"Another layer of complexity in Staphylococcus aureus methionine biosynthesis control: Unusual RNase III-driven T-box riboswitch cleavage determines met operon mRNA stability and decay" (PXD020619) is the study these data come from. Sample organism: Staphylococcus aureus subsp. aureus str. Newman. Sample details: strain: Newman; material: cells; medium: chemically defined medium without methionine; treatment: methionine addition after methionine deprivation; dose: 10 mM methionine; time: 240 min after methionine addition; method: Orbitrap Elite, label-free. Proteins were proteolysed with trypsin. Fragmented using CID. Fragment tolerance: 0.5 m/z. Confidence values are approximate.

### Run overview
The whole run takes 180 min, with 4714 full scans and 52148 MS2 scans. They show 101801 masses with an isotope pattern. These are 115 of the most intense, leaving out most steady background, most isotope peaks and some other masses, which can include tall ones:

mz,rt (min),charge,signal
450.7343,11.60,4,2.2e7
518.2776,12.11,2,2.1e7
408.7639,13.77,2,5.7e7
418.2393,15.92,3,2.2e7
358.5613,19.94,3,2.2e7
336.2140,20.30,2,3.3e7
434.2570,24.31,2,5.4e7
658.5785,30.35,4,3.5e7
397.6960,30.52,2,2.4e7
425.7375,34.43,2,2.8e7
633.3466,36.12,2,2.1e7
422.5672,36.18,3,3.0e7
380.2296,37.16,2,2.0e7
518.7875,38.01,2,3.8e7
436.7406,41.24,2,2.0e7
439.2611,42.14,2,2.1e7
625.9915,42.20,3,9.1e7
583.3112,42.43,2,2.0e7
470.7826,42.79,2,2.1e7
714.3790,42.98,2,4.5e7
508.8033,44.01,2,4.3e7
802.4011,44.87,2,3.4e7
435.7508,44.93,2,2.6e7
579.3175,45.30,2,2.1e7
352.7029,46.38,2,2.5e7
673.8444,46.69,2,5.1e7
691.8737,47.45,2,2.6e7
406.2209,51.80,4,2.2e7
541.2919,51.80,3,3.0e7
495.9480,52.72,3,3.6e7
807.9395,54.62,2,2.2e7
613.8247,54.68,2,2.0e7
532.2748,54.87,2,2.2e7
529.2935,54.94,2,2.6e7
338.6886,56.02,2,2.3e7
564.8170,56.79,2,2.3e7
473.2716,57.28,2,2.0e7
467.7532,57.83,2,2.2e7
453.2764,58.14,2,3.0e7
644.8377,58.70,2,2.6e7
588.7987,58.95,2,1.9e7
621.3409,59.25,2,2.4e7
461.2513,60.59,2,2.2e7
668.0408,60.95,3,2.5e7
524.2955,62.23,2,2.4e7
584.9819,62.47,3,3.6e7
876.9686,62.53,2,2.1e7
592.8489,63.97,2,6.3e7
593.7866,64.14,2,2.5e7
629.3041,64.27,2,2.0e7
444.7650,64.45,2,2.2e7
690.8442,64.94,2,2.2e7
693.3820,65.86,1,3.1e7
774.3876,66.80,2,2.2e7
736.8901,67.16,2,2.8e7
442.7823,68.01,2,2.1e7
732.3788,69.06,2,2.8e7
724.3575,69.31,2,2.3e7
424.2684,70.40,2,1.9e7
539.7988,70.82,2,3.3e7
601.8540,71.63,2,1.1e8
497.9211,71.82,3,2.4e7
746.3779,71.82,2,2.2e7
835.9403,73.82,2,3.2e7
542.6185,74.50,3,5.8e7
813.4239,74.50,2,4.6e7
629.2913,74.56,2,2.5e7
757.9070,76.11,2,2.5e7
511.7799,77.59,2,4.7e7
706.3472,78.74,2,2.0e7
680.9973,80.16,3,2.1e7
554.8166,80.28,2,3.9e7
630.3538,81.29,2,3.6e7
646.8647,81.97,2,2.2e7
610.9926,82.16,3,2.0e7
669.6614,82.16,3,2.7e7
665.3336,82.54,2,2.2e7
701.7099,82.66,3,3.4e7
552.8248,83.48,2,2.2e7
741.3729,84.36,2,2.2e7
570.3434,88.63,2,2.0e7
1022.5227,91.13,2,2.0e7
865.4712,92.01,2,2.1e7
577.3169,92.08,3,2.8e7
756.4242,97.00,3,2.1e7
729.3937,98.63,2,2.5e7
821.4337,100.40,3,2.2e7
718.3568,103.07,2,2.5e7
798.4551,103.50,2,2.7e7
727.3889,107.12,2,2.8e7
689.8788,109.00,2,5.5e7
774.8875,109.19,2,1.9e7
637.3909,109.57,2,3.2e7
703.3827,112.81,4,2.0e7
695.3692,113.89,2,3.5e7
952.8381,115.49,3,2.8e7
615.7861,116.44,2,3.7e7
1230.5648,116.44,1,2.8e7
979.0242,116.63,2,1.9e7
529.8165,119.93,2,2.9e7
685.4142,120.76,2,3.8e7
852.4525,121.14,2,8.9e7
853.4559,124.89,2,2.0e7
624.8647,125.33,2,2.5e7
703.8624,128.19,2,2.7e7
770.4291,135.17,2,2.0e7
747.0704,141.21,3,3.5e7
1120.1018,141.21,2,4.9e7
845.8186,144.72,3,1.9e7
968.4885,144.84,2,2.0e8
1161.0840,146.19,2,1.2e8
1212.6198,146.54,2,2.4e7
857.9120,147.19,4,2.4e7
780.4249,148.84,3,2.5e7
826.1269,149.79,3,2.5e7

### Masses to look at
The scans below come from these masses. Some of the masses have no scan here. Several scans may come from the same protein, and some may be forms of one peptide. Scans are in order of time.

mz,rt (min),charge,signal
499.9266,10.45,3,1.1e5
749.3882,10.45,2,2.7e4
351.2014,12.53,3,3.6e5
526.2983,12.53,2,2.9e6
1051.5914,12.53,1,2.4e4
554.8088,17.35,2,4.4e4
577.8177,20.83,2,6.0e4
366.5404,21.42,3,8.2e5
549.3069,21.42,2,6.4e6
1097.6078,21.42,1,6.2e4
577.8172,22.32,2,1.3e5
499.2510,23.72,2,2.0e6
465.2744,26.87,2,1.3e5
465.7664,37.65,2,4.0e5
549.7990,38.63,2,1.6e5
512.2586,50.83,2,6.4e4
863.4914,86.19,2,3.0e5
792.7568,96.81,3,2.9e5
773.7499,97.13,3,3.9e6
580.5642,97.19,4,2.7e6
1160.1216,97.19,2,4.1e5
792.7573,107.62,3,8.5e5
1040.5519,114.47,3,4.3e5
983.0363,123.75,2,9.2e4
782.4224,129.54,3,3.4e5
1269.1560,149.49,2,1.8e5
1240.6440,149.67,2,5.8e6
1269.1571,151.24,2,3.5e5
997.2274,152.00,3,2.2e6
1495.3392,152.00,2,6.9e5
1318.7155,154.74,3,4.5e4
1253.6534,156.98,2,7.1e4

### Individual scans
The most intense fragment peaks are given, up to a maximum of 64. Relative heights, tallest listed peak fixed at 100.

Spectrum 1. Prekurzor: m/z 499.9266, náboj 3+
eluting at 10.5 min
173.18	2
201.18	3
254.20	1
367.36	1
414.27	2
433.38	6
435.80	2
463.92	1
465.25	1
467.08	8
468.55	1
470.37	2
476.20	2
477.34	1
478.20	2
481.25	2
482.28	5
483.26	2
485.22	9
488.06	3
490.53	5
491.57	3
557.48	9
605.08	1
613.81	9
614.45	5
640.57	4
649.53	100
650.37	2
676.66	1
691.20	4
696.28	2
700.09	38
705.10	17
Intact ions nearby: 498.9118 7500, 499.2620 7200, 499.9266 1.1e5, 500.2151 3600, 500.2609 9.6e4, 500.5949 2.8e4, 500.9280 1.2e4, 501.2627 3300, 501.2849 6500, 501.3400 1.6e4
Matched peaks:
y10^2+: 557.48
y11^2+ +L: 613.81
y12^2+ +A: 649.53
y12^3+: 433.38
y13^2+ +T: 700.09
y13^3+: 467.08
b5-18: 481.25
b5-17: 482.28
a2: 173.18
b5-17 isotope: 483.26
Proposed sequence: VTALNEHASKDNAK (99%)
Source protein: RQC P-site tRNA stabilizing factor (rqcP, A0A2I7Y882)

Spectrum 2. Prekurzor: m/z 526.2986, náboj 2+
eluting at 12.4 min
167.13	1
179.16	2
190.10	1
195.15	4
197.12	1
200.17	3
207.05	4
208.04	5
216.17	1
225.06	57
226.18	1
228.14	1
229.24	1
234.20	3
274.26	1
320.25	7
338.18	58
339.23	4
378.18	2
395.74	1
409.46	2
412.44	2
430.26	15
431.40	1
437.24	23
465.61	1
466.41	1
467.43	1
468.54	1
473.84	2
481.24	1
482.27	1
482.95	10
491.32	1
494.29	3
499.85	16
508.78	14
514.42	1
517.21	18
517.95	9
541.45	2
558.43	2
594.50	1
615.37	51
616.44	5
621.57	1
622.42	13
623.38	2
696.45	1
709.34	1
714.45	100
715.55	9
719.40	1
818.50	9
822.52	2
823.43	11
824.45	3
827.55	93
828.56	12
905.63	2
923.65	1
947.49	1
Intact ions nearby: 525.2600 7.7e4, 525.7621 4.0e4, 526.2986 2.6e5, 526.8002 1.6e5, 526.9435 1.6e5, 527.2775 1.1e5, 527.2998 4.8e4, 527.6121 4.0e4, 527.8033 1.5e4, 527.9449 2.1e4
Matched peaks:
y2 +SK: 234.20
y4 +PV: 430.26
y6 +GQ: 615.37
y7 +V: 714.45
y8 +I: 827.55
y9^2+ +H: 482.95
b2 +SH: 225.06
b3 +I: 338.18
b4 +V: 437.24
b5 +G: 494.29
b6 +Q: 622.42
b8 +PV: 818.50
b9 +S: 905.63
b2-18: 207.05
b3-18: 320.25
prec-18^2+: 517.21
y4 isotope: 431.40
y6 isotope: 616.44
b6 isotope: 623.38
y7 isotope: 715.55
y8 isotope: 828.56
Proposed sequence: SHIVGQPVSK (99%)
Source protein: Bifunctional protein FolD (folD, A6QFS2)

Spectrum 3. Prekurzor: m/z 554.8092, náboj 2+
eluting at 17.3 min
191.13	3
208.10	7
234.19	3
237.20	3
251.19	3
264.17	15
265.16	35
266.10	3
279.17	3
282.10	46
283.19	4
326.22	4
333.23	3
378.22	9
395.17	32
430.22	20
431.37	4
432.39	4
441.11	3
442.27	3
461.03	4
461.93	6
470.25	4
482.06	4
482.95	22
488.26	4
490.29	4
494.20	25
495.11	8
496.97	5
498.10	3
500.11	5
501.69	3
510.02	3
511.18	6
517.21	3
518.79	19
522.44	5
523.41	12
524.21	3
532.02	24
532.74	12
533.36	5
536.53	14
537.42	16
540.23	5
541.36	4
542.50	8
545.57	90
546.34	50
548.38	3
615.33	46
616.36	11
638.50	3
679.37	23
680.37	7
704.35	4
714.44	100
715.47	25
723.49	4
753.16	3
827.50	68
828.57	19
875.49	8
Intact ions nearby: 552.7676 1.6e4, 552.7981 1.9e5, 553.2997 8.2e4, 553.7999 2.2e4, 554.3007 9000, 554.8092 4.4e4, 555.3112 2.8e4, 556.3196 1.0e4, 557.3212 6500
Matched peaks:
y2 +SK: 234.19
y3 +V: 333.23
y4 +P: 430.22
y6 +GQ: 615.33
y7 +V: 714.44
y8 +I: 827.50
y9^2+ +H: 482.95
b2 +[Carbamidomethyl]-SH: 282.10
b3 +I: 395.17
b4 +V: 494.20
b6 +GQ: 679.37
b8 +PV: 875.49
y5-18: 540.23
b2-18: 264.17
b5-18: 533.36
prec-18^2+: 545.57
y4 isotope: 431.37
b4 isotope: 495.11
y6 isotope: 616.36
b6 isotope: 680.37
y7 isotope: 715.47
y8 isotope: 828.57
Proposed sequence: [Carbamidomethyl]-SHIVGQPVSK (40%); or SH[Carbamidomethyl]IVGQPVSK (30%)
Source protein: Bifunctional protein FolD (folD, A6QFS2), if the peptide is right

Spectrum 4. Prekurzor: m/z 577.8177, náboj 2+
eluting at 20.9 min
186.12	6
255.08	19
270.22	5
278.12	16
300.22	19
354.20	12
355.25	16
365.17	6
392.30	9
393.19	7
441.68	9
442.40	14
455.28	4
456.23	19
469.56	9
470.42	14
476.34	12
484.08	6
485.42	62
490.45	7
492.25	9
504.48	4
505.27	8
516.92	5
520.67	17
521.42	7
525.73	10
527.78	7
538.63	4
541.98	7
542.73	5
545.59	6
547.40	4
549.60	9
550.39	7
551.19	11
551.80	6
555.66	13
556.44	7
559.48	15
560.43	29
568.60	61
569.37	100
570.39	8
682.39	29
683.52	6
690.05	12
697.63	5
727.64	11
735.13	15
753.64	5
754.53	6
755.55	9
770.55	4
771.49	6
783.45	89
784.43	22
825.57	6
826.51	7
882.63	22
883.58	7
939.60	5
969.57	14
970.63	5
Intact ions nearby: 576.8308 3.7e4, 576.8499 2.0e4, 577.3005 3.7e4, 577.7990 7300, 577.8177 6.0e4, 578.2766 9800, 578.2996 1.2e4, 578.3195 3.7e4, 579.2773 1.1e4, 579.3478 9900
Matched peaks:
y3 +H[Carbamidomethyl]SR: 456.23
y4 +L: 569.37
y5 +I: 682.39
y6 +T: 783.45
y6^2+: 392.30
y7 +V: 882.63
y7^2+: 441.68
y8 +S: 969.57
y8^2+: 485.42
b2 +NA: 186.12
b3-18: 255.08
b4-18: 354.20
b4-17: 355.25
b5-18: 455.28
prec-18^2+: 568.60
y4 isotope: 570.39
y5 isotope: 683.52
y6 isotope: 784.43
y7 isotope: 883.58
y8 isotope: 970.63
Proposed sequence: NASVTILH[Carbamidomethyl]SR (70%)
Source protein: Bifunctional protein FolD (folD, A6QFS2), if the peptide is right

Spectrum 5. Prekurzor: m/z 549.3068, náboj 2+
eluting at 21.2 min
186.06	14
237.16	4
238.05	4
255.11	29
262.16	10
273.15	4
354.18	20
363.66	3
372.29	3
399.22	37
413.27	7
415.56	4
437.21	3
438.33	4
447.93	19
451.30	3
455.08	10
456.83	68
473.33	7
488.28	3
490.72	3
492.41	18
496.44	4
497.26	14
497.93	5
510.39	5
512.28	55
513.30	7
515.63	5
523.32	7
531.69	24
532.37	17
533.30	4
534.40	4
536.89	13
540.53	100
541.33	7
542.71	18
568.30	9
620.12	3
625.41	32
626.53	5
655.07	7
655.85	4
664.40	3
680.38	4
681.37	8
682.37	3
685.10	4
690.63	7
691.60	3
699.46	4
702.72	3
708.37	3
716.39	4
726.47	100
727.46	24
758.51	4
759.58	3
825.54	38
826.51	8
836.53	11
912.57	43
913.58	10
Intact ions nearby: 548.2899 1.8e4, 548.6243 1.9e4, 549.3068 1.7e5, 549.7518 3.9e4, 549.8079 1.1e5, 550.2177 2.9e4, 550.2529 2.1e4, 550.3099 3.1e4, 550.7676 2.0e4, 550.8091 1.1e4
Matched peaks:
y2 +SR: 262.16
y3 +H: 399.22
y4 +L: 512.28
y5 +I: 625.41
y6 +T: 726.47
y7 +V: 825.54
y7^2+: 413.27
y8 +S: 912.57
y8^2+: 456.83
y9^2+ +A: 492.41
b2 +NA: 186.06
b3 +S: 273.15
b4 +V: 372.29
b5 +T: 473.33
b7 +IL: 699.46
b8 +H: 836.53
y6-18: 708.37
y8-18^2+: 447.93
b3-18: 255.11
b4-18: 354.18
b6-18: 568.30
b7-18: 681.37
prec-18^2+: 540.53
y4 isotope: 513.30
y5 isotope: 626.53
y6 isotope: 727.46
y7 isotope: 826.51
y8 isotope: 913.58
Proposed sequence: NASVTILHSR (99%)
Source protein: Bifunctional protein FolD (folD, A6QFS2)

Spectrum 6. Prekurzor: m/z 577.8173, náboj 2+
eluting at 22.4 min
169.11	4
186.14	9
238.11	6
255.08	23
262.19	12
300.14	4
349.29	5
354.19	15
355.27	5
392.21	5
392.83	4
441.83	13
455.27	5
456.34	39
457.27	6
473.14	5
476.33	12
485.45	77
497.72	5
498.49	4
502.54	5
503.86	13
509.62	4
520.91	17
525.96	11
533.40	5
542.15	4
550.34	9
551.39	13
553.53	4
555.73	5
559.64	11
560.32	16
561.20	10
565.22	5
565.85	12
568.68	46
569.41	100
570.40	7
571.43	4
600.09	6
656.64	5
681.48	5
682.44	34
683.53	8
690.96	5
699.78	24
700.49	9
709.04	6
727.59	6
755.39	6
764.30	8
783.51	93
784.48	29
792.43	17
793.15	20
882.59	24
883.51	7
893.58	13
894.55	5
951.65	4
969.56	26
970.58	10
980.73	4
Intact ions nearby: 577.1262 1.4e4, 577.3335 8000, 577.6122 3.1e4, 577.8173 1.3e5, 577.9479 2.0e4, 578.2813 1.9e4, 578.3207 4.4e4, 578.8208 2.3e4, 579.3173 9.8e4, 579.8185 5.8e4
Compared with scan 5, the neutral mass is about 57.02 Da heavier. Recurring here: scan 5's b2 and y2. Shifted by that mass: scan 5's b8 to 893.58, y3 to 456.34, y5 to 682.44, y6 to 783.51, y7 to 882.59.
Matched peaks:
y2 +SR: 262.19
y3 +H[Carbamidomethyl]: 456.34
y5 +IL: 682.44
y6 +T: 783.51
y7 +V: 882.59
y7^2+: 441.83
y8 +S: 969.56
y8^2+: 485.45
y9^2+ +A: 520.91
b2 +NA: 186.14
b8: 893.58
y4-18: 551.39
y8-18: 951.65
y8-18^2+: 476.33
b2-17: 169.11
b3-18: 255.08
b4-18: 354.19
b5-18: 455.27
b7-18: 681.48
prec-18^2+: 568.68
y3 isotope: 457.27
y5 isotope: 683.53
y6 isotope: 784.48
y7 isotope: 883.51
b8 isotope: 894.55
y8 isotope: 970.58
Proposed sequence: NASVTILH[Carbamidomethyl]SR (90%)
Source protein: Bifunctional protein FolD (folD, A6QFS2)

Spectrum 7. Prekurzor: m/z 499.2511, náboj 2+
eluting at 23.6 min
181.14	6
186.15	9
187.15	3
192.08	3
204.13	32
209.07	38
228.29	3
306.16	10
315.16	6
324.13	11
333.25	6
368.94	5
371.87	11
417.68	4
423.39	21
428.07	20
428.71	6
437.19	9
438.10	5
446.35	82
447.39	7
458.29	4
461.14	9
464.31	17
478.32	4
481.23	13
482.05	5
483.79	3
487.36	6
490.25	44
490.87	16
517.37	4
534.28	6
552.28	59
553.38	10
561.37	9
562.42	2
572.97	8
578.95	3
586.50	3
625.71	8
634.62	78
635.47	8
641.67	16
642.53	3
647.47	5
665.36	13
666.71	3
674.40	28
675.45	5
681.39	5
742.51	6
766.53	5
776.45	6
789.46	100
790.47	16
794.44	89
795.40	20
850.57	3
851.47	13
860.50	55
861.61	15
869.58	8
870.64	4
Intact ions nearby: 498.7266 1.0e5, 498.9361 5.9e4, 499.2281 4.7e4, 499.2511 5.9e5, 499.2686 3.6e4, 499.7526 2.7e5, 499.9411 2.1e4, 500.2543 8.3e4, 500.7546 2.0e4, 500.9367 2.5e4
Matched peaks:
y2 +GK: 204.13
y3 +E: 333.25
y4 +L: 446.35
y5 +D: 561.37
y6 +I: 674.40
y7 +D: 789.46
y8 +A: 860.50
b2 +HA: 209.07
b3 +D: 324.13
b4 +I: 437.19
b5 +D: 552.28
b6 +L: 665.36
b7 +E: 794.44
b8 +G: 851.47
y2-18: 186.15
y3-18: 315.16
b3-18: 306.16
b5-18: 534.28
b7-18: 776.45
a2: 181.14
prec-18^2+: 490.25
y4 isotope: 447.39
b5 isotope: 553.38
y5 isotope: 562.42
y6 isotope: 675.45
y7 isotope: 790.47
b7 isotope: 795.40
y8 isotope: 861.61
Proposed sequence: HADIDLEGK (99%)
Source protein: Bifunctional protein FolD (folD, A6QFS2)

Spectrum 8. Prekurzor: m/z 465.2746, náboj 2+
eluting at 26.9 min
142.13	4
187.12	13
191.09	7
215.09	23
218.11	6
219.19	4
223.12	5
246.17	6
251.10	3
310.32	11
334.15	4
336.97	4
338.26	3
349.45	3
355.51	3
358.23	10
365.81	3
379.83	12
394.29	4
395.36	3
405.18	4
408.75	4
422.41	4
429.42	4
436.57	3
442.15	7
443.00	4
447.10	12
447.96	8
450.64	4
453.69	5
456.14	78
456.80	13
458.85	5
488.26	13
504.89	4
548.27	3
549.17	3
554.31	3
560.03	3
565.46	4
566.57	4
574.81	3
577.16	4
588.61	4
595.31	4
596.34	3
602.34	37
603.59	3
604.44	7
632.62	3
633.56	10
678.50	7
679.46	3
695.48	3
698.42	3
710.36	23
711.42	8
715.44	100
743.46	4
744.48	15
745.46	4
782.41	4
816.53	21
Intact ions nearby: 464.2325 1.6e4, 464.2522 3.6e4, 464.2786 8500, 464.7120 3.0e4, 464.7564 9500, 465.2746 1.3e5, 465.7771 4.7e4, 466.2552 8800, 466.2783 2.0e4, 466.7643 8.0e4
Matched peaks:
y2 +AK: 218.11
y5 +GNV: 488.26
y6 +N: 602.34
y7 +I: 715.44
y7^2+: 358.23
y8 +T: 816.53
b2 +IT: 215.09
y7-17: 698.42
b3-18: 310.32
b6-18: 595.31
a2: 187.12
prec-18^2+: 456.14
Proposed sequence: ITINGNVAK (98%)
Source protein: RQC P-site tRNA stabilizing factor (rqcP, A0A2I7Y882)

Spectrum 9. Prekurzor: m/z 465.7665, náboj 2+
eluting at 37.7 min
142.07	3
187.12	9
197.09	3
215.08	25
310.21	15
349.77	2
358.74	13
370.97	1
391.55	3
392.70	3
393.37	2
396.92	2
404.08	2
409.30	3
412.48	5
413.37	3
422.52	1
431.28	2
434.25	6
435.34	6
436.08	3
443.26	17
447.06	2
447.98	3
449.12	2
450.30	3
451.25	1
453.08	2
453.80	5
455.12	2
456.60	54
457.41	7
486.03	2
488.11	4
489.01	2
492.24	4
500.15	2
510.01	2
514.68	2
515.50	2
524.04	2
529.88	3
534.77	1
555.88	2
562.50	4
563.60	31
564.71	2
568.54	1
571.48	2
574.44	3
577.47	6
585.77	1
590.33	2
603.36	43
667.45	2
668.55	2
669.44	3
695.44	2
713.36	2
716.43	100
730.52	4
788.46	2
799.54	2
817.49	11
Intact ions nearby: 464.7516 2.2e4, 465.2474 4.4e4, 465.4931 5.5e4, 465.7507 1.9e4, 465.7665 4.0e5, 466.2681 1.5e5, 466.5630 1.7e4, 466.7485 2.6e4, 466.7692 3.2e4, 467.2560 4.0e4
Matched peaks:
y6: 603.36
y7 +I: 716.43
y7^2+: 358.74
y8 +T: 817.49
y8^2+: 409.30
b2 +IT: 215.08
b4 +IN[Deamidated]: 443.26
b5 +G: 500.15
y8-18: 799.54
b2-18: 197.09
b3-18: 310.21
a2: 187.12
prec-18^2+: 456.60
Proposed sequence: ITIN[Deamidated]GNVAK (99%)
Source protein: RQC P-site tRNA stabilizing factor (rqcP, A0A2I7Y882)

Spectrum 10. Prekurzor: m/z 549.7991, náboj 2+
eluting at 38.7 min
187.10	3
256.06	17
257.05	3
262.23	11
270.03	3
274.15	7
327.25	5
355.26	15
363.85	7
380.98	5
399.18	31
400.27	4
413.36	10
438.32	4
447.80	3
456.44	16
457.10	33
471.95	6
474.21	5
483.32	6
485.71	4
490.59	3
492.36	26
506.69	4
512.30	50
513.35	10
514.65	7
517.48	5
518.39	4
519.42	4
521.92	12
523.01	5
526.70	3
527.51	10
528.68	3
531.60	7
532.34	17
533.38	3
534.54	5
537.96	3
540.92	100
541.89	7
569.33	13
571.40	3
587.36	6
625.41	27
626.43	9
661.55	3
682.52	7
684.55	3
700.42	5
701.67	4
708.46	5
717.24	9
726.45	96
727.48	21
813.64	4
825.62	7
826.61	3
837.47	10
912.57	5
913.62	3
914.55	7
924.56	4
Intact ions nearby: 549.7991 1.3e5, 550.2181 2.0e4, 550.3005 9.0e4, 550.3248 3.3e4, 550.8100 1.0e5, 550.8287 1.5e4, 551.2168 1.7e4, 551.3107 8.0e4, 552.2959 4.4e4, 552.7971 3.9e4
Against scan 5, this peptide measures about 0.98 Da heavier. Recurring here: scan 5's y3, y4, y5, y6, y7^2+, y8, y8^2+ and y9^2+.
Matched peaks:
y2 +SR: 262.23
y3 +H: 399.18
y4 +L: 512.30
y5 +I: 625.41
y6 +T: 726.45
y7^2+ +V: 413.36
y8 +S: 912.57
y8^2+: 457.10
y9^2+ +A: 492.36
b2 +N[Deamidated]A: 187.10
b3 +S: 274.15
b5 +VT: 474.21
b6 +I: 587.36
b7 +L: 700.42
b8 +H: 837.47
b9 +S: 924.56
y6-18: 708.46
b3-18: 256.06
b4-18: 355.26
b6-18: 569.33
prec-18^2+: 540.92
y3 isotope: 400.27
y4 isotope: 513.35
y5 isotope: 626.43
y6 isotope: 727.48
y8 isotope: 913.62
Proposed sequence: N[Deamidated]ASVTILHSR (99%)
Source protein: Bifunctional protein FolD (folD, A6QFS2)

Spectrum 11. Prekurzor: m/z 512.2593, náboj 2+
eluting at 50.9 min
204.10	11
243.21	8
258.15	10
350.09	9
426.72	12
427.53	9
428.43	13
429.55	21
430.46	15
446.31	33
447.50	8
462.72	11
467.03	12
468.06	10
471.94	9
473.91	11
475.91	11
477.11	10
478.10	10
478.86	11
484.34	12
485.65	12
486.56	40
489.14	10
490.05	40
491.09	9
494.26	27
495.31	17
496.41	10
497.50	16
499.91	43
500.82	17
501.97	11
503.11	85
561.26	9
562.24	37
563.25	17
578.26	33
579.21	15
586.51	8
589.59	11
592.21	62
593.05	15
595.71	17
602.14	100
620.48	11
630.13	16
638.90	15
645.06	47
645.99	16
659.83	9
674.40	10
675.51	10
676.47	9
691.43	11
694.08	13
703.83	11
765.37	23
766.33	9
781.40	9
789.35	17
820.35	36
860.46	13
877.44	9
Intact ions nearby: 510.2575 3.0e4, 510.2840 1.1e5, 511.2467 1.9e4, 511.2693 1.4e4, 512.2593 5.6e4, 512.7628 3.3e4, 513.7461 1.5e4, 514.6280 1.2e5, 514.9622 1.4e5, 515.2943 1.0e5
Relative to scan 7, the neutral mass is about 26.02 Da heavier. Recurring here: that scan's y2, y4, y5, y6, y7 and y8. Shifted by that mass: that scan's b3 to 350.09, b5 to 578.26, b6 to 691.43, b7 to 820.35, b8 to 877.44.
Matched peaks:
y2 +GK: 204.10
y4 +LE: 446.31
y5 +D: 561.26
y6 +I: 674.40
y7 +D: 789.35
y8 +A: 860.46
b3 +[Delta:H(2)C(2)]-HAD: 350.09
b5 +ID: 578.26
b6 +L: 691.43
b7 +E: 820.35
b8 +G: 877.44
prec-18^2+: 503.11
y4 isotope: 447.50
b5 isotope: 579.21
Proposed sequence: [Delta:H(2)C(2)]-HADIDLEGK (85%)
Source protein: Bifunctional protein FolD (folD, A6QFS2)

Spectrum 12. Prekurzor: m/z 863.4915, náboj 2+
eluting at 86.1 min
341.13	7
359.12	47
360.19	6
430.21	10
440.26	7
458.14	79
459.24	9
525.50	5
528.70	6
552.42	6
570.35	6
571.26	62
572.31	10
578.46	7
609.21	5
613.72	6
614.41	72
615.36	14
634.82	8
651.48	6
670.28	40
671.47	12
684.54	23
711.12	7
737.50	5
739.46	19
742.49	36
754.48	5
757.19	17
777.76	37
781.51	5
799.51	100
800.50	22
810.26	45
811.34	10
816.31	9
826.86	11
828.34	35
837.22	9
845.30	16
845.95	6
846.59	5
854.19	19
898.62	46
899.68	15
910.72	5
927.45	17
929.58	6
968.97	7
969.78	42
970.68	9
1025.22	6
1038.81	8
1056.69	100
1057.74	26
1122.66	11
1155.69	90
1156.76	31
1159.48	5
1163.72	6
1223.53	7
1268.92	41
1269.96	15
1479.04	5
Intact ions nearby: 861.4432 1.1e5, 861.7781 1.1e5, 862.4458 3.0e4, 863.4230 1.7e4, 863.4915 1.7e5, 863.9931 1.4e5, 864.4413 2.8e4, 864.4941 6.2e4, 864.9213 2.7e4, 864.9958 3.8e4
Matched peaks:
y6: 614.41
y7 +K: 742.49
y8 +G: 799.51
y9 +V: 898.62
y10 +A: 969.78
y11 +S: 1056.69
y12 +V: 1155.69
y12^2+: 578.46
y13 +I: 1268.92
y13^2+: 634.82
y14^2+ +V: 684.54
y16^2+ +AD: 777.76
b3 +[Carbamidomethyl]-DAD: 359.12
b4 +V: 458.14
b5 +I: 571.26
b6 +V: 670.28
b7 +S: 757.19
b8 +A: 828.34
b9 +V: 927.45
y8-18: 781.51
b3-18: 341.13
b4-18: 440.26
b7-18: 739.46
a4: 430.21
b3 isotope: 360.19
b4 isotope: 459.24
b5 isotope: 572.31
y6 isotope: 615.36
b6 isotope: 671.47
y8 isotope: 800.50
y9 isotope: 899.68
y10 isotope: 970.68
y11 isotope: 1057.74
y12 isotope: 1156.76
y13 isotope: 1269.96
Proposed sequence: [Carbamidomethyl]-DADVIVSAVGKPGLVTK (85%)
Source protein: Bifunctional protein FolD (folD, A6QFS2)

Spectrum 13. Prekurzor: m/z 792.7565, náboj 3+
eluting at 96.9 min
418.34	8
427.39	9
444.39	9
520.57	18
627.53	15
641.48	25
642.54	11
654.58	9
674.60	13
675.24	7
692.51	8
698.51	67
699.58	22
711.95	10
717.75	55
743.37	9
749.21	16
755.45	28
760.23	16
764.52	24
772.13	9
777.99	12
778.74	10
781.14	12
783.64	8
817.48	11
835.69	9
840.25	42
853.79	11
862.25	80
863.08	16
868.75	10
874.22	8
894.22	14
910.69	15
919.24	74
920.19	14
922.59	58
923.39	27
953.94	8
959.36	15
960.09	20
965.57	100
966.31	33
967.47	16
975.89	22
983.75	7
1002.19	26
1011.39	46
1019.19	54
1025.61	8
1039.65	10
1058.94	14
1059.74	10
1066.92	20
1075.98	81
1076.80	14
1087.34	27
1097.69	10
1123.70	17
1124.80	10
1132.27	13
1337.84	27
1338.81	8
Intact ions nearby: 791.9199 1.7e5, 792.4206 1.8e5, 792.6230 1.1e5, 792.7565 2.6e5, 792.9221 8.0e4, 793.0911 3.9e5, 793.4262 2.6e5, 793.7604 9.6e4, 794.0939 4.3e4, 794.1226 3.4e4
Matched peaks:
y6: 698.51
y7 +H: 835.69
y7^2+: 418.34
y9 +GF: 1039.65
y9^2+: 520.57
y11^2+ +VD: 627.53
y13^2+ +KD: 749.21
y15^2+ +PE: 862.25
y16^2+ +N: 919.24
y17^2+ +I: 975.89
y18^2+ +A: 1011.39
y18^3+: 674.60
y19^2+ +E: 1075.98
y19^3+: 717.75
y20^2+ +L: 1132.27
y20^3+: 755.45
b4: 427.39
b6 +IN: 654.58
b10: 1123.70
b12 +VD: 1337.84
b15^2+ +GFH: 840.25
b19^2+: 1058.94
b20^2+ +G: 1087.34
y7-18: 817.48
y8-17: 965.57
b18^2+ or y18-18^2+: 1002.19
y6 isotope: 699.58
b10 isotope: 1124.80
b12 isotope: 1338.81
Proposed sequence: ILEAINPEKDVDGFHPINIGK[Carbamidomethyl] (40%); or ILEAINPEKDVDGFH[Carbamidomethyl]PINIGK (15%)
Source protein: Bifunctional protein FolD (folD, A6QFS2), if the peptide is right

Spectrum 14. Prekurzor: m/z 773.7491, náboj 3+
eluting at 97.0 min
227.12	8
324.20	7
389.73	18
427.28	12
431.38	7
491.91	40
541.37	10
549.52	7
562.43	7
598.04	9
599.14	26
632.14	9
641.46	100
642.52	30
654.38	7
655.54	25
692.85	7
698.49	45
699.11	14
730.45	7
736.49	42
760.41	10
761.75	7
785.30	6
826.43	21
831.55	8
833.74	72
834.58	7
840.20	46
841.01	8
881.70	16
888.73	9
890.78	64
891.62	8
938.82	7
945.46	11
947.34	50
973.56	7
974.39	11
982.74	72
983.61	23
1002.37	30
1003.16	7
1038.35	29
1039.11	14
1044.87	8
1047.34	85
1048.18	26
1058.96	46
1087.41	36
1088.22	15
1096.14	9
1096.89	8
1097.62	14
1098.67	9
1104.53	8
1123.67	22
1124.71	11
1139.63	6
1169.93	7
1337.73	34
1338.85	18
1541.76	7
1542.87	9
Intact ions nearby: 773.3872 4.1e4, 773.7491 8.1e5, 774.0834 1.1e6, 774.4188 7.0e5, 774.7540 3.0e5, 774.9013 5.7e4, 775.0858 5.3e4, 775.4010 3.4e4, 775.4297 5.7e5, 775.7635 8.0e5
Matched peaks:
y4: 431.38
y6 +PI: 641.46
y7^2+ +H: 389.73
y9^2+ +GF: 491.91
y10 +D: 1097.62
y10^2+: 549.52
y11^2+ +V: 599.14
y14^2+ +EKD: 785.30
y15^2+ +P: 833.74
y16^2+ +N: 890.78
y17^2+ +I: 947.34
y17^3+: 632.14
y18^3+ +A: 655.54
y19^2+ +E: 1047.34
y20^3+ +L: 736.49
b2 +IL: 227.12
b4 +EA: 427.28
b6 +IN: 654.38
b10: 1123.67
b10^2+: 562.43
b12 +VD: 1337.73
b14 +GF: 1541.76
b15^2+ +H: 840.20
b16^2+ +P: 888.73
b17^2+ +I: 945.46
b18^2+ +N: 1002.37
b19^2+ +I: 1058.96
b20^2+ +G: 1087.41
y7-18: 760.41
y16-18^2+: 881.70
y18-18^2+: 973.56
y19-18^2+: 1038.35
y9 or y18^2+: 982.74
y6 isotope: 642.52
y10 isotope: 1098.67
b10 isotope: 1124.71
b12 isotope: 1338.85
Proposed sequence: ILEAINPEKDVDGFHPINIGK (99%)
Source protein: Bifunctional protein FolD (folD, A6QFS2)

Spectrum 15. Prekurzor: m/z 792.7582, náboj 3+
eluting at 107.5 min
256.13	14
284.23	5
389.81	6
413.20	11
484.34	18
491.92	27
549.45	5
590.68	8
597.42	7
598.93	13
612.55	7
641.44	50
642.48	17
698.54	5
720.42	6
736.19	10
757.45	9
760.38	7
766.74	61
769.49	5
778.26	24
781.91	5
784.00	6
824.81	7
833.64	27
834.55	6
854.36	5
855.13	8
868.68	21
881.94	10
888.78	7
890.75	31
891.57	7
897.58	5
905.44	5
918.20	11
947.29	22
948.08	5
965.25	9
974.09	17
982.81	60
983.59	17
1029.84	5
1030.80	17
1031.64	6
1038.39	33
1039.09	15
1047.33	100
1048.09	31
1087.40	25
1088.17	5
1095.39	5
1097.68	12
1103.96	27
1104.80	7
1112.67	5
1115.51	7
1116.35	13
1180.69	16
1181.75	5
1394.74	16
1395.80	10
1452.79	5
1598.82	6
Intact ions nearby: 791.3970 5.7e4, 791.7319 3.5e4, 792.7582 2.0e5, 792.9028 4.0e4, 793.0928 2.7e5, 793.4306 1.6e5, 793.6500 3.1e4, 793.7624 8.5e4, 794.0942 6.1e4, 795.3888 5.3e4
Compared with scan 14, this peptide measures about 57.03 Da heavier. The peaks in common include that scan's y10, y10^2+, y11^2+, y15^2+, y16^2+, y17^2+, y19^2+ and y20^3+. Moved by the same mass: scan 14's b2 to 284.23, b4 to 484.34, b10 to 1180.69, b12 to 1394.74, b14 to 1598.82.
Matched peaks:
y6: 641.44
y7^2+ +H: 389.81
y9^2+ +GF: 491.92
y10 +D: 1097.68
y10^2+: 549.45
y11^2+ +V: 598.93
y13^2+ +KD: 720.42
y15^2+ +PE: 833.64
y16^2+ +N: 890.75
y17^2+ +I: 947.29
y18^2+ +A: 982.81
y19^2+ +E: 1047.33
y20^2+ +L: 1103.96
y20^3+: 736.19
b2 +[Carbamidomethyl]-IL: 284.23
b3 +E: 413.20
b4 +A: 484.34
b5 +I: 597.42
b10: 1180.69
b12 +VD: 1394.74
b14 +GF: 1598.82
b15^2+ +H: 868.68
b18^2+ +PIN: 1030.80
b19^2+ +I: 1087.40
b20^2+ +G: 1115.51
y16-17^2+ or y16-18^2+: 881.94
y6 isotope: 642.48
b10 isotope: 1181.75
b12 isotope: 1395.80
Proposed sequence: [Carbamidomethyl]-ILEAINPEKDVDGFHPINIGK (85%)
Source protein: Bifunctional protein FolD (folD, A6QFS2)

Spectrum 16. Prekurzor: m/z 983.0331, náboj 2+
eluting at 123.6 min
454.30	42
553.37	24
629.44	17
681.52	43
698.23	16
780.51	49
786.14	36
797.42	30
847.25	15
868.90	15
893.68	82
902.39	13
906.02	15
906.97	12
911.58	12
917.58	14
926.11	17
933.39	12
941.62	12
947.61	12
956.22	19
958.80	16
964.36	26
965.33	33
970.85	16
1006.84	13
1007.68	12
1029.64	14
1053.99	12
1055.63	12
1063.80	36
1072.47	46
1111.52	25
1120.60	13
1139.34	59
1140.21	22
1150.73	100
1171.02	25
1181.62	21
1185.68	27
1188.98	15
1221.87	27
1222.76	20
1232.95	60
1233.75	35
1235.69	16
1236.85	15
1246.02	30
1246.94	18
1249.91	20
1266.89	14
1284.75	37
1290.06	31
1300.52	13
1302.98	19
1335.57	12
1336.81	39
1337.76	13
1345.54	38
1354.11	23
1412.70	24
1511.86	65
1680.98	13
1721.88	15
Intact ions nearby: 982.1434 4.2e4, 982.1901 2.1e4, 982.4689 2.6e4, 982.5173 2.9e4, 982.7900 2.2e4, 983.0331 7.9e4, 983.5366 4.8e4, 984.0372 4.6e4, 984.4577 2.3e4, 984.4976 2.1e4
Matched peaks:
y4: 454.30
y5 +V: 553.37
y6 +Q: 681.52
y7 +V: 780.51
y8 +L: 893.68
y9 +I: 1006.84
y10 +G: 1063.80
y11 +S: 1150.73
y12 +V: 1249.91
y13 +S: 1336.81
y16 +NDD: 1680.98
b5: 629.44
b8 +SVS: 902.39
b10 +GI: 1072.47
b11 +L: 1185.68
b12 +V: 1284.75
b13 +Q: 1412.70
b14 +V: 1511.86
b16 +PL: 1721.88
b6-18: 698.23
b7-18: 797.42
b10-17: 1055.63
y13 isotope: 1337.76
Proposed sequence: [Carbamidomethyl]-LNNDDSVSGILVQVPLPK (60%)
Source protein: Bifunctional protein FolD (folD, A6QFS2), if the peptide is right

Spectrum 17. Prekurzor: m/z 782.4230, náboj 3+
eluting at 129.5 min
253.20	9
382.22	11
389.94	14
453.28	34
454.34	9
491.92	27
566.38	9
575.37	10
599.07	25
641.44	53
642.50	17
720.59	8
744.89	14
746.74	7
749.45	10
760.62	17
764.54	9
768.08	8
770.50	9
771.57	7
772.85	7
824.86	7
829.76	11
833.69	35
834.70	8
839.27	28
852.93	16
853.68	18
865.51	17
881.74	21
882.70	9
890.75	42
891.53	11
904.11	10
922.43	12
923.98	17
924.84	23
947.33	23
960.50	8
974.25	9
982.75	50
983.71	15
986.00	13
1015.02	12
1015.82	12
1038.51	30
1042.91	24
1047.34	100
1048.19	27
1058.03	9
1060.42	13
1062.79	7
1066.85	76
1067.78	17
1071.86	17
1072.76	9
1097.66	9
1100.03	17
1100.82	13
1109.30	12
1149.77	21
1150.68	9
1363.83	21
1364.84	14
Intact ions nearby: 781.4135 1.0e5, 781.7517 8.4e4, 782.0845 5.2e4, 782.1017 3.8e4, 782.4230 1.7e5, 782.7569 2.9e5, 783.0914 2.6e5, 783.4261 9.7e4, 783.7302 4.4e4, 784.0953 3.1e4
Relative to scan 14, the neutral mass is about 26.02 Da heavier. Recurring here: that scan's y6, y9^2+, y10, y11^2+, y15^2+, y16^2+, y17^2+ and y19^2+. Shifted by that mass, divided by the ion's charge: that scan's b2 to 253.20, b4 to 453.28, b10 to 1149.77, b10^2+ to 575.37, b12 to 1363.83.
Matched peaks:
y6: 641.44
y9^2+ +GFH: 491.92
y10 +D: 1097.66
y11^2+ +V: 599.07
y13^2+ +KD: 720.59
y15^2+ +PE: 833.69
y16^2+ +N: 890.75
y17^2+ +I: 947.33
y19^2+ +EA: 1047.34
b2 +[Delta:H(2)C(2)]-IL: 253.20
b3 +E: 382.22
b4 +A: 453.28
b5 +I: 566.38
b10: 1149.77
b10^2+: 575.37
b12 +VD: 1363.83
b15^2+ +GFH: 852.93
b18^2+ +PIN: 1015.02
b19^2+ +I: 1071.86
b20^2+ +G: 1100.03
y16-18^2+: 881.74
b19-18^2+: 1062.79
b7-17 or y7-18: 760.62
y9 or y18^2+: 982.75
b4 isotope: 454.34
y6 isotope: 642.50
b10 isotope: 1150.68
b12 isotope: 1364.84
Proposed sequence: [Delta:H(2)C(2)]-ILEAINPEKDVDGFHPINIGK (85%)
Source protein: Bifunctional protein FolD (folD, A6QFS2)

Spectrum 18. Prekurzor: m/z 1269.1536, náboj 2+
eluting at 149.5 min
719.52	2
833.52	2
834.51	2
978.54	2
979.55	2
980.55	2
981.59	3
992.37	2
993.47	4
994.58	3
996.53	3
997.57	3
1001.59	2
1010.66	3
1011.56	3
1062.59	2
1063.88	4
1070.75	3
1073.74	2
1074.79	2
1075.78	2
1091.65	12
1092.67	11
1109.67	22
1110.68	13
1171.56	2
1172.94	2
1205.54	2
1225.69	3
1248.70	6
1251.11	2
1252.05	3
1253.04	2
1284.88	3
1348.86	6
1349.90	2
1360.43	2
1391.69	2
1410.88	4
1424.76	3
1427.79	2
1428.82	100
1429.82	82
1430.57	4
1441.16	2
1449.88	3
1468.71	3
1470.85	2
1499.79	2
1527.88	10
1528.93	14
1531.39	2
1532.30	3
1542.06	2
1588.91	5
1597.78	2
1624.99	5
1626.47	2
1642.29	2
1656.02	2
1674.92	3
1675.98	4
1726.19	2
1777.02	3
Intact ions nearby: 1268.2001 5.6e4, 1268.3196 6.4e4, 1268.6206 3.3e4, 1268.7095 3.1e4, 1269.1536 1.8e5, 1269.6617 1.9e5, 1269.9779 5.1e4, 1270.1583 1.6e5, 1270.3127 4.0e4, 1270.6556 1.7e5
Matched peaks:
y9: 1070.75
y12 +PC[Carbamidomethyl]T: 1428.82
y13 +V: 1527.88
y14 +F: 1674.92
y18^2+: 1074.79
b8: 1010.66
b9 +V: 1109.67
y12-18: 1410.88
b8-17: 993.47
b9-18: 1091.65
b11-18: 1348.86
b12-18: 1449.88
b8-17 isotope: 994.58
b9 isotope: 1110.68
b11-18 isotope: 1349.90
y12 isotope: 1429.82
Proposed sequence: LYIDEQTFVPC[Carbamidomethyl]TPLGIM[Carbamidomethyl]EILK (25%); or LYIDEQTFVPC[Carbamidomethyl]TPLGIME[Carbamidomethyl]ILK (10%)
Source protein: Bifunctional protein FolD (folD, A6QFS2), if the peptide is right

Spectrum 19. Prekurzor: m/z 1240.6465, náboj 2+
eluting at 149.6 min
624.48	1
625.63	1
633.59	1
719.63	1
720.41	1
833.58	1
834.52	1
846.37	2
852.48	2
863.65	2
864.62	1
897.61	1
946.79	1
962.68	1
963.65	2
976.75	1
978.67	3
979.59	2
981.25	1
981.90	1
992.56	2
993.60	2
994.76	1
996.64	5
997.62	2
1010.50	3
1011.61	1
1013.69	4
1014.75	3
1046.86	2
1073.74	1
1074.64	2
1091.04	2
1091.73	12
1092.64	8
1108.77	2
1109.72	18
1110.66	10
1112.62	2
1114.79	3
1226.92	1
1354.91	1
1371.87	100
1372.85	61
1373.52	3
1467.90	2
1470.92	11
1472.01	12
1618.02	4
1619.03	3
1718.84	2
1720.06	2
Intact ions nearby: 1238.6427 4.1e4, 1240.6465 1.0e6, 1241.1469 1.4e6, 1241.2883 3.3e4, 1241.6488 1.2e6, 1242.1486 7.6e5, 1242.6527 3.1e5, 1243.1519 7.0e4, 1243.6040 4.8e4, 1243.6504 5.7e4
Matched peaks:
y9: 1013.69
y10 +T: 1114.79
y12 +PC[Carbamidomethyl]: 1371.87
y13 +V: 1470.92
y14 +F: 1618.02
b7: 863.65
b8 +F: 1010.50
b9 +V: 1109.72
y9-17: 996.64
b8-18: 992.56
b9-18: 1091.73
b7 isotope: 864.62
y9-17 isotope: 997.62
b8 isotope: 1011.61
b9 isotope: 1110.66
y12 isotope: 1372.85
y13 isotope: 1472.01
y14 isotope: 1619.03
Proposed sequence: LYIDEQTFVPC[Carbamidomethyl]TPLGIMEILK (90%)
Source protein: Bifunctional protein FolD (folD, A6QFS2)

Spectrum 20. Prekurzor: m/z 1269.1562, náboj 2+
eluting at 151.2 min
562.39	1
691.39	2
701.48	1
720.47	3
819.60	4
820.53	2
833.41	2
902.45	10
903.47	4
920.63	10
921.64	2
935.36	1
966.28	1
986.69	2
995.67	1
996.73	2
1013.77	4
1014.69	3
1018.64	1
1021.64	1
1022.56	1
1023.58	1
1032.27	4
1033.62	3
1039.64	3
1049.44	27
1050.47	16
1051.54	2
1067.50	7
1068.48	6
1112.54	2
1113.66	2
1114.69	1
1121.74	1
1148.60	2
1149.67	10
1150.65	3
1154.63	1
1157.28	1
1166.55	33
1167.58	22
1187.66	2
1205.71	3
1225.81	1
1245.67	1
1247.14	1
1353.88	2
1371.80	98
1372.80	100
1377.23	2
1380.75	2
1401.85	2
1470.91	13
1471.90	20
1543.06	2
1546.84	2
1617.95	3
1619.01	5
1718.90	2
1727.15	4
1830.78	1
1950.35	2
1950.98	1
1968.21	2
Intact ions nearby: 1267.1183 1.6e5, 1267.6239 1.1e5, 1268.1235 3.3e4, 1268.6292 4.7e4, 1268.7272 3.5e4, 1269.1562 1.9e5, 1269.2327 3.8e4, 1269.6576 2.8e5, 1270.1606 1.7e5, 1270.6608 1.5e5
Matched peaks:
y9: 1013.77
y12 +PC[Carbamidomethyl]T: 1371.80
y13 +V: 1470.91
y14 +F: 1617.95
b6: 819.60
b7 +T: 920.63
b8 +F: 1067.50
b9 +V: 1166.55
b7-18: 902.45
b8-18: 1049.44
b9-18: 1148.60
b9-17: 1149.67
a8: 1039.64
b6 isotope: 820.53
b7 isotope: 921.64
y9 isotope: 1014.69
b9-17 isotope: 1150.65
b9 isotope: 1167.58
y12 isotope: 1372.80
Proposed sequence: [Carbamidomethyl]-LYIDEQTFVPC[Carbamidomethyl]TPLGIMEILK (30%)
Source protein: Bifunctional protein FolD (folD, A6QFS2), if the peptide is right

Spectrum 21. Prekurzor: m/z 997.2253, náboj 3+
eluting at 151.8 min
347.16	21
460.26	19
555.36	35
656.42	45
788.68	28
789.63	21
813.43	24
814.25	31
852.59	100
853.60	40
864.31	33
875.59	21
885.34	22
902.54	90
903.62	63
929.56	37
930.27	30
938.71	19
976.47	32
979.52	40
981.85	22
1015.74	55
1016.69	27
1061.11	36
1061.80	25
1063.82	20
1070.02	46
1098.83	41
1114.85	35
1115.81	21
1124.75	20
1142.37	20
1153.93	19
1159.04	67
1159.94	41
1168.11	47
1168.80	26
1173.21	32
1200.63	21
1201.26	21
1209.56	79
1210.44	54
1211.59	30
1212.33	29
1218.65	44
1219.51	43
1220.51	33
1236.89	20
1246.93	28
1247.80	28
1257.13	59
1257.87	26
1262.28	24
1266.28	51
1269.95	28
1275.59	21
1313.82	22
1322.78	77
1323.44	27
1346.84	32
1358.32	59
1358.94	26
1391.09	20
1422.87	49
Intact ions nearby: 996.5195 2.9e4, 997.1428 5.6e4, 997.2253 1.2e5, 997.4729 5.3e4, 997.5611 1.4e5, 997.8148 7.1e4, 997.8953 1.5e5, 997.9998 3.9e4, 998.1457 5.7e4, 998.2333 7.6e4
Matched peaks:
y3 +AEK: 347.16
y4 +L: 460.26
y8: 902.54
y9 +L: 1015.74
y10 +V: 1114.85
y12 +TM: 1346.84
y21^2+: 1070.02
y23^2+ +PV: 1168.11
y24^2+ +T: 1218.65
b6: 555.36
b7 +T: 656.42
b9 +PV: 852.59
b20^2+: 938.71
b18-18^2+: 813.43
b20-18^2+: 929.56
b9 isotope: 853.60
y8 isotope: 903.62
y9 isotope: 1016.69
y10 isotope: 1115.81
Proposed sequence: EIAGAITPVPGGVGPLTITMVLNNTLLAEK (90%)
Source protein: Bifunctional protein FolD (folD, A6QFS2)

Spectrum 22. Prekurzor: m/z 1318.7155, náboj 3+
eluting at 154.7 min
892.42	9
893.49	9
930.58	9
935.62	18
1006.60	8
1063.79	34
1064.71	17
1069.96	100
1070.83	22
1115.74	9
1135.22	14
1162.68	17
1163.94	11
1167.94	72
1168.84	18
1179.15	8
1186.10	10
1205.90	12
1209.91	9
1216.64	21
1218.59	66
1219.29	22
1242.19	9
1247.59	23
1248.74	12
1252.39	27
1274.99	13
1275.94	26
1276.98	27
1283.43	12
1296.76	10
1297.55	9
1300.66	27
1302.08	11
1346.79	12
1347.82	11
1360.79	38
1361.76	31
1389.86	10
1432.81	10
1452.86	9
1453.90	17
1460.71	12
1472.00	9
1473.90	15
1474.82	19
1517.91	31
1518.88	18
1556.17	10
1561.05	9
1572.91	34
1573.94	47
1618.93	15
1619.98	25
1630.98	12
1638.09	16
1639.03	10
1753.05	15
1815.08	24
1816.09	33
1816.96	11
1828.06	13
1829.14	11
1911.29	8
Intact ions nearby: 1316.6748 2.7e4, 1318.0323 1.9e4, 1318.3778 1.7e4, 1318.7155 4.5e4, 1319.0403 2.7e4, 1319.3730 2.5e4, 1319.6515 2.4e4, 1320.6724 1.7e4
Matched peaks:
y10: 1115.74
y21^2+: 1069.96
y23^2+ +PV: 1167.94
y24^2+ +T: 1218.59
b15: 1517.91
b16 +T: 1618.93
b18 +PV: 1815.08
b26^2+: 1247.59
a9: 935.62
b15 isotope: 1518.88
b18 isotope: 1816.09
Proposed sequence: GDVDYDAVKEIAGAITPVPGGVGPLTITMVLN[Deamidated]NTLLAEK isolated at M+1 (20%); or GDVDYDAVKEIAGAITPVPGGVGPLTITMVLNN[Deamidated]TLLAEK isolated at M+1 (20%); or GDVDYDAVKEIAGAITPVPGGVGPLTITMVLNNTLLAEK isolated at M+2 (15%)
Source protein: Bifunctional protein FolD (folD, A6QFS2), if the peptide is right

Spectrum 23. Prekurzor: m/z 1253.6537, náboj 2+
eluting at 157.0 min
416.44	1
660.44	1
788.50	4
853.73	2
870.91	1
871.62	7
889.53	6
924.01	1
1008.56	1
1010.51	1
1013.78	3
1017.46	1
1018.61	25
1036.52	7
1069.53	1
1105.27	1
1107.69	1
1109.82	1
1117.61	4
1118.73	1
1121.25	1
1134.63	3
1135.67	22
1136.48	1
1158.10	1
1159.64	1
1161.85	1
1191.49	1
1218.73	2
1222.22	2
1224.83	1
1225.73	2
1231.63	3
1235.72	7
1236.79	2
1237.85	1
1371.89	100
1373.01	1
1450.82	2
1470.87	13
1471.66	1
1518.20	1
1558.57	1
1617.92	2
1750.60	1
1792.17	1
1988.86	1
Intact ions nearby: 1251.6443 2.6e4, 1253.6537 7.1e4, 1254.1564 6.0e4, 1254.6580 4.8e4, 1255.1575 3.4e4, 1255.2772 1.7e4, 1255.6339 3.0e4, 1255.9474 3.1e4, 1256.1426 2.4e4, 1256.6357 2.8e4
Matched peaks:
y9: 1013.78
y12 +PC[Carbamidomethyl]T: 1371.89
y13 +V: 1470.87
y14 +F: 1617.92
b5: 660.44
b6 +Q: 788.50
b7 +T: 889.53
b8 +F: 1036.52
b9 +V: 1135.67
b7-18: 871.62
b8-18: 1018.61
b9-18: 1117.61
b9 isotope: 1136.48
y12 isotope: 1373.01
Proposed sequence: [Delta:H(2)C(2)]-LYIDEQTFVPC[Carbamidomethyl]TPLGIMEILK (35%)
Source protein: Bifunctional protein FolD (folD, A6QFS2), if the peptide is right

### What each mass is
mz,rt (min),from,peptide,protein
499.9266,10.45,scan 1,VTALNEHASKDNAK,rqcP
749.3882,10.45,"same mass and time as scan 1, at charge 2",VTALNEHASKDNAK,rqcP
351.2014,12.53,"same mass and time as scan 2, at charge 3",SHIVGQPVSK,folD
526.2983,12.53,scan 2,SHIVGQPVSK,folD
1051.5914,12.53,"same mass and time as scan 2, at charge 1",SHIVGQPVSK,folD
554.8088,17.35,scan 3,[Carbamidomethyl]-SHIVGQPVSK (only a guess),"folD, if the peptide is right"
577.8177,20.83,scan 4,NASVTILH[Carbamidomethyl]SR (uncertain),"folD, if the peptide is right"
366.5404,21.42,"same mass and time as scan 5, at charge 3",NASVTILHSR,folD
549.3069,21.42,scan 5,NASVTILHSR,folD
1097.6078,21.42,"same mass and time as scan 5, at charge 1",NASVTILHSR,folD
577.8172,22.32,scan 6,NASVTILH[Carbamidomethyl]SR,folD
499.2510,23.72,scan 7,HADIDLEGK,folD
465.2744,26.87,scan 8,ITINGNVAK,rqcP
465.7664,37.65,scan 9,ITIN[Deamidated]GNVAK,rqcP
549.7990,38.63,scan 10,N[Deamidated]ASVTILHSR,folD
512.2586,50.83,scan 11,[Delta:H(2)C(2)]-HADIDLEGK,folD
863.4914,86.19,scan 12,[Carbamidomethyl]-DADVIVSAVGKPGLVTK,folD
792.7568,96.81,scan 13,ILEAINPEKDVDGFHPINIGK[Carbamidomethyl] (only a guess),"folD, if the peptide is right"
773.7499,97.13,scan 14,ILEAINPEKDVDGFHPINIGK,folD
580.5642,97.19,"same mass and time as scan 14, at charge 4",ILEAINPEKDVDGFHPINIGK,folD
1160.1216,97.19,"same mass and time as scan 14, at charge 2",ILEAINPEKDVDGFHPINIGK,folD
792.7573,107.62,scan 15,[Carbamidomethyl]-ILEAINPEKDVDGFHPINIGK,folD
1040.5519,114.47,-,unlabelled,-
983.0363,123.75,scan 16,[Carbamidomethyl]-LNNDDSVSGILVQVPLPK (uncertain),"folD, if the peptide is right"
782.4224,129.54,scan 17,[Delta:H(2)C(2)]-ILEAINPEKDVDGFHPINIGK,folD
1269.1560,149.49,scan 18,LYIDEQTFVPC[Carbamidomethyl]TPLGIM[Carbamidomethyl]EILK (only a guess),"folD, if the peptide is right"
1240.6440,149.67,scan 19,LYIDEQTFVPC[Carbamidomethyl]TPLGIMEILK,folD
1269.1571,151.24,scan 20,[Carbamidomethyl]-LYIDEQTFVPC[Carbamidomethyl]TPLGIMEILK (only a guess),"folD, if the peptide is right"
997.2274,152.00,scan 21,EIAGAITPVPGGVGPLTITMVLNNTLLAEK,folD
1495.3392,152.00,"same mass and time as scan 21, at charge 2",EIAGAITPVPGGVGPLTITMVLNNTLLAEK,folD
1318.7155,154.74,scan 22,GDVDYDAVKEIAGAITPVPGGVGPLTITMVLN[Deamidated]NTLLAEK isolated at M+1 (only a guess),"folD, if the peptide is right"
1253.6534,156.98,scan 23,[Delta:H(2)C(2)]-LYIDEQTFVPC[Carbamidomethyl]TPLGIMEILK (only a guess),"folD, if the peptide is right"

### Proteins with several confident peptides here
- Scans 1, 8 and 9: 2 peptides of RQC P-site tRNA stabilizing factor (rqcP, A0A2I7Y882). These scans cover residues 28-36 and 60-73 of its 87 residues.
- Scans 2, 5, 6, 7, 10, 11, 12, 14, 15, 17, 19 and 21: 7 peptides of Bifunctional protein FolD (folD, A6QFS2). These scans cover residues 109-159, 167-176, 182-191, 201-217 and 250-279 of its 286 residues. Scans 3, 4, 13, 16, 18, 20, 22 and 23 may belong here too.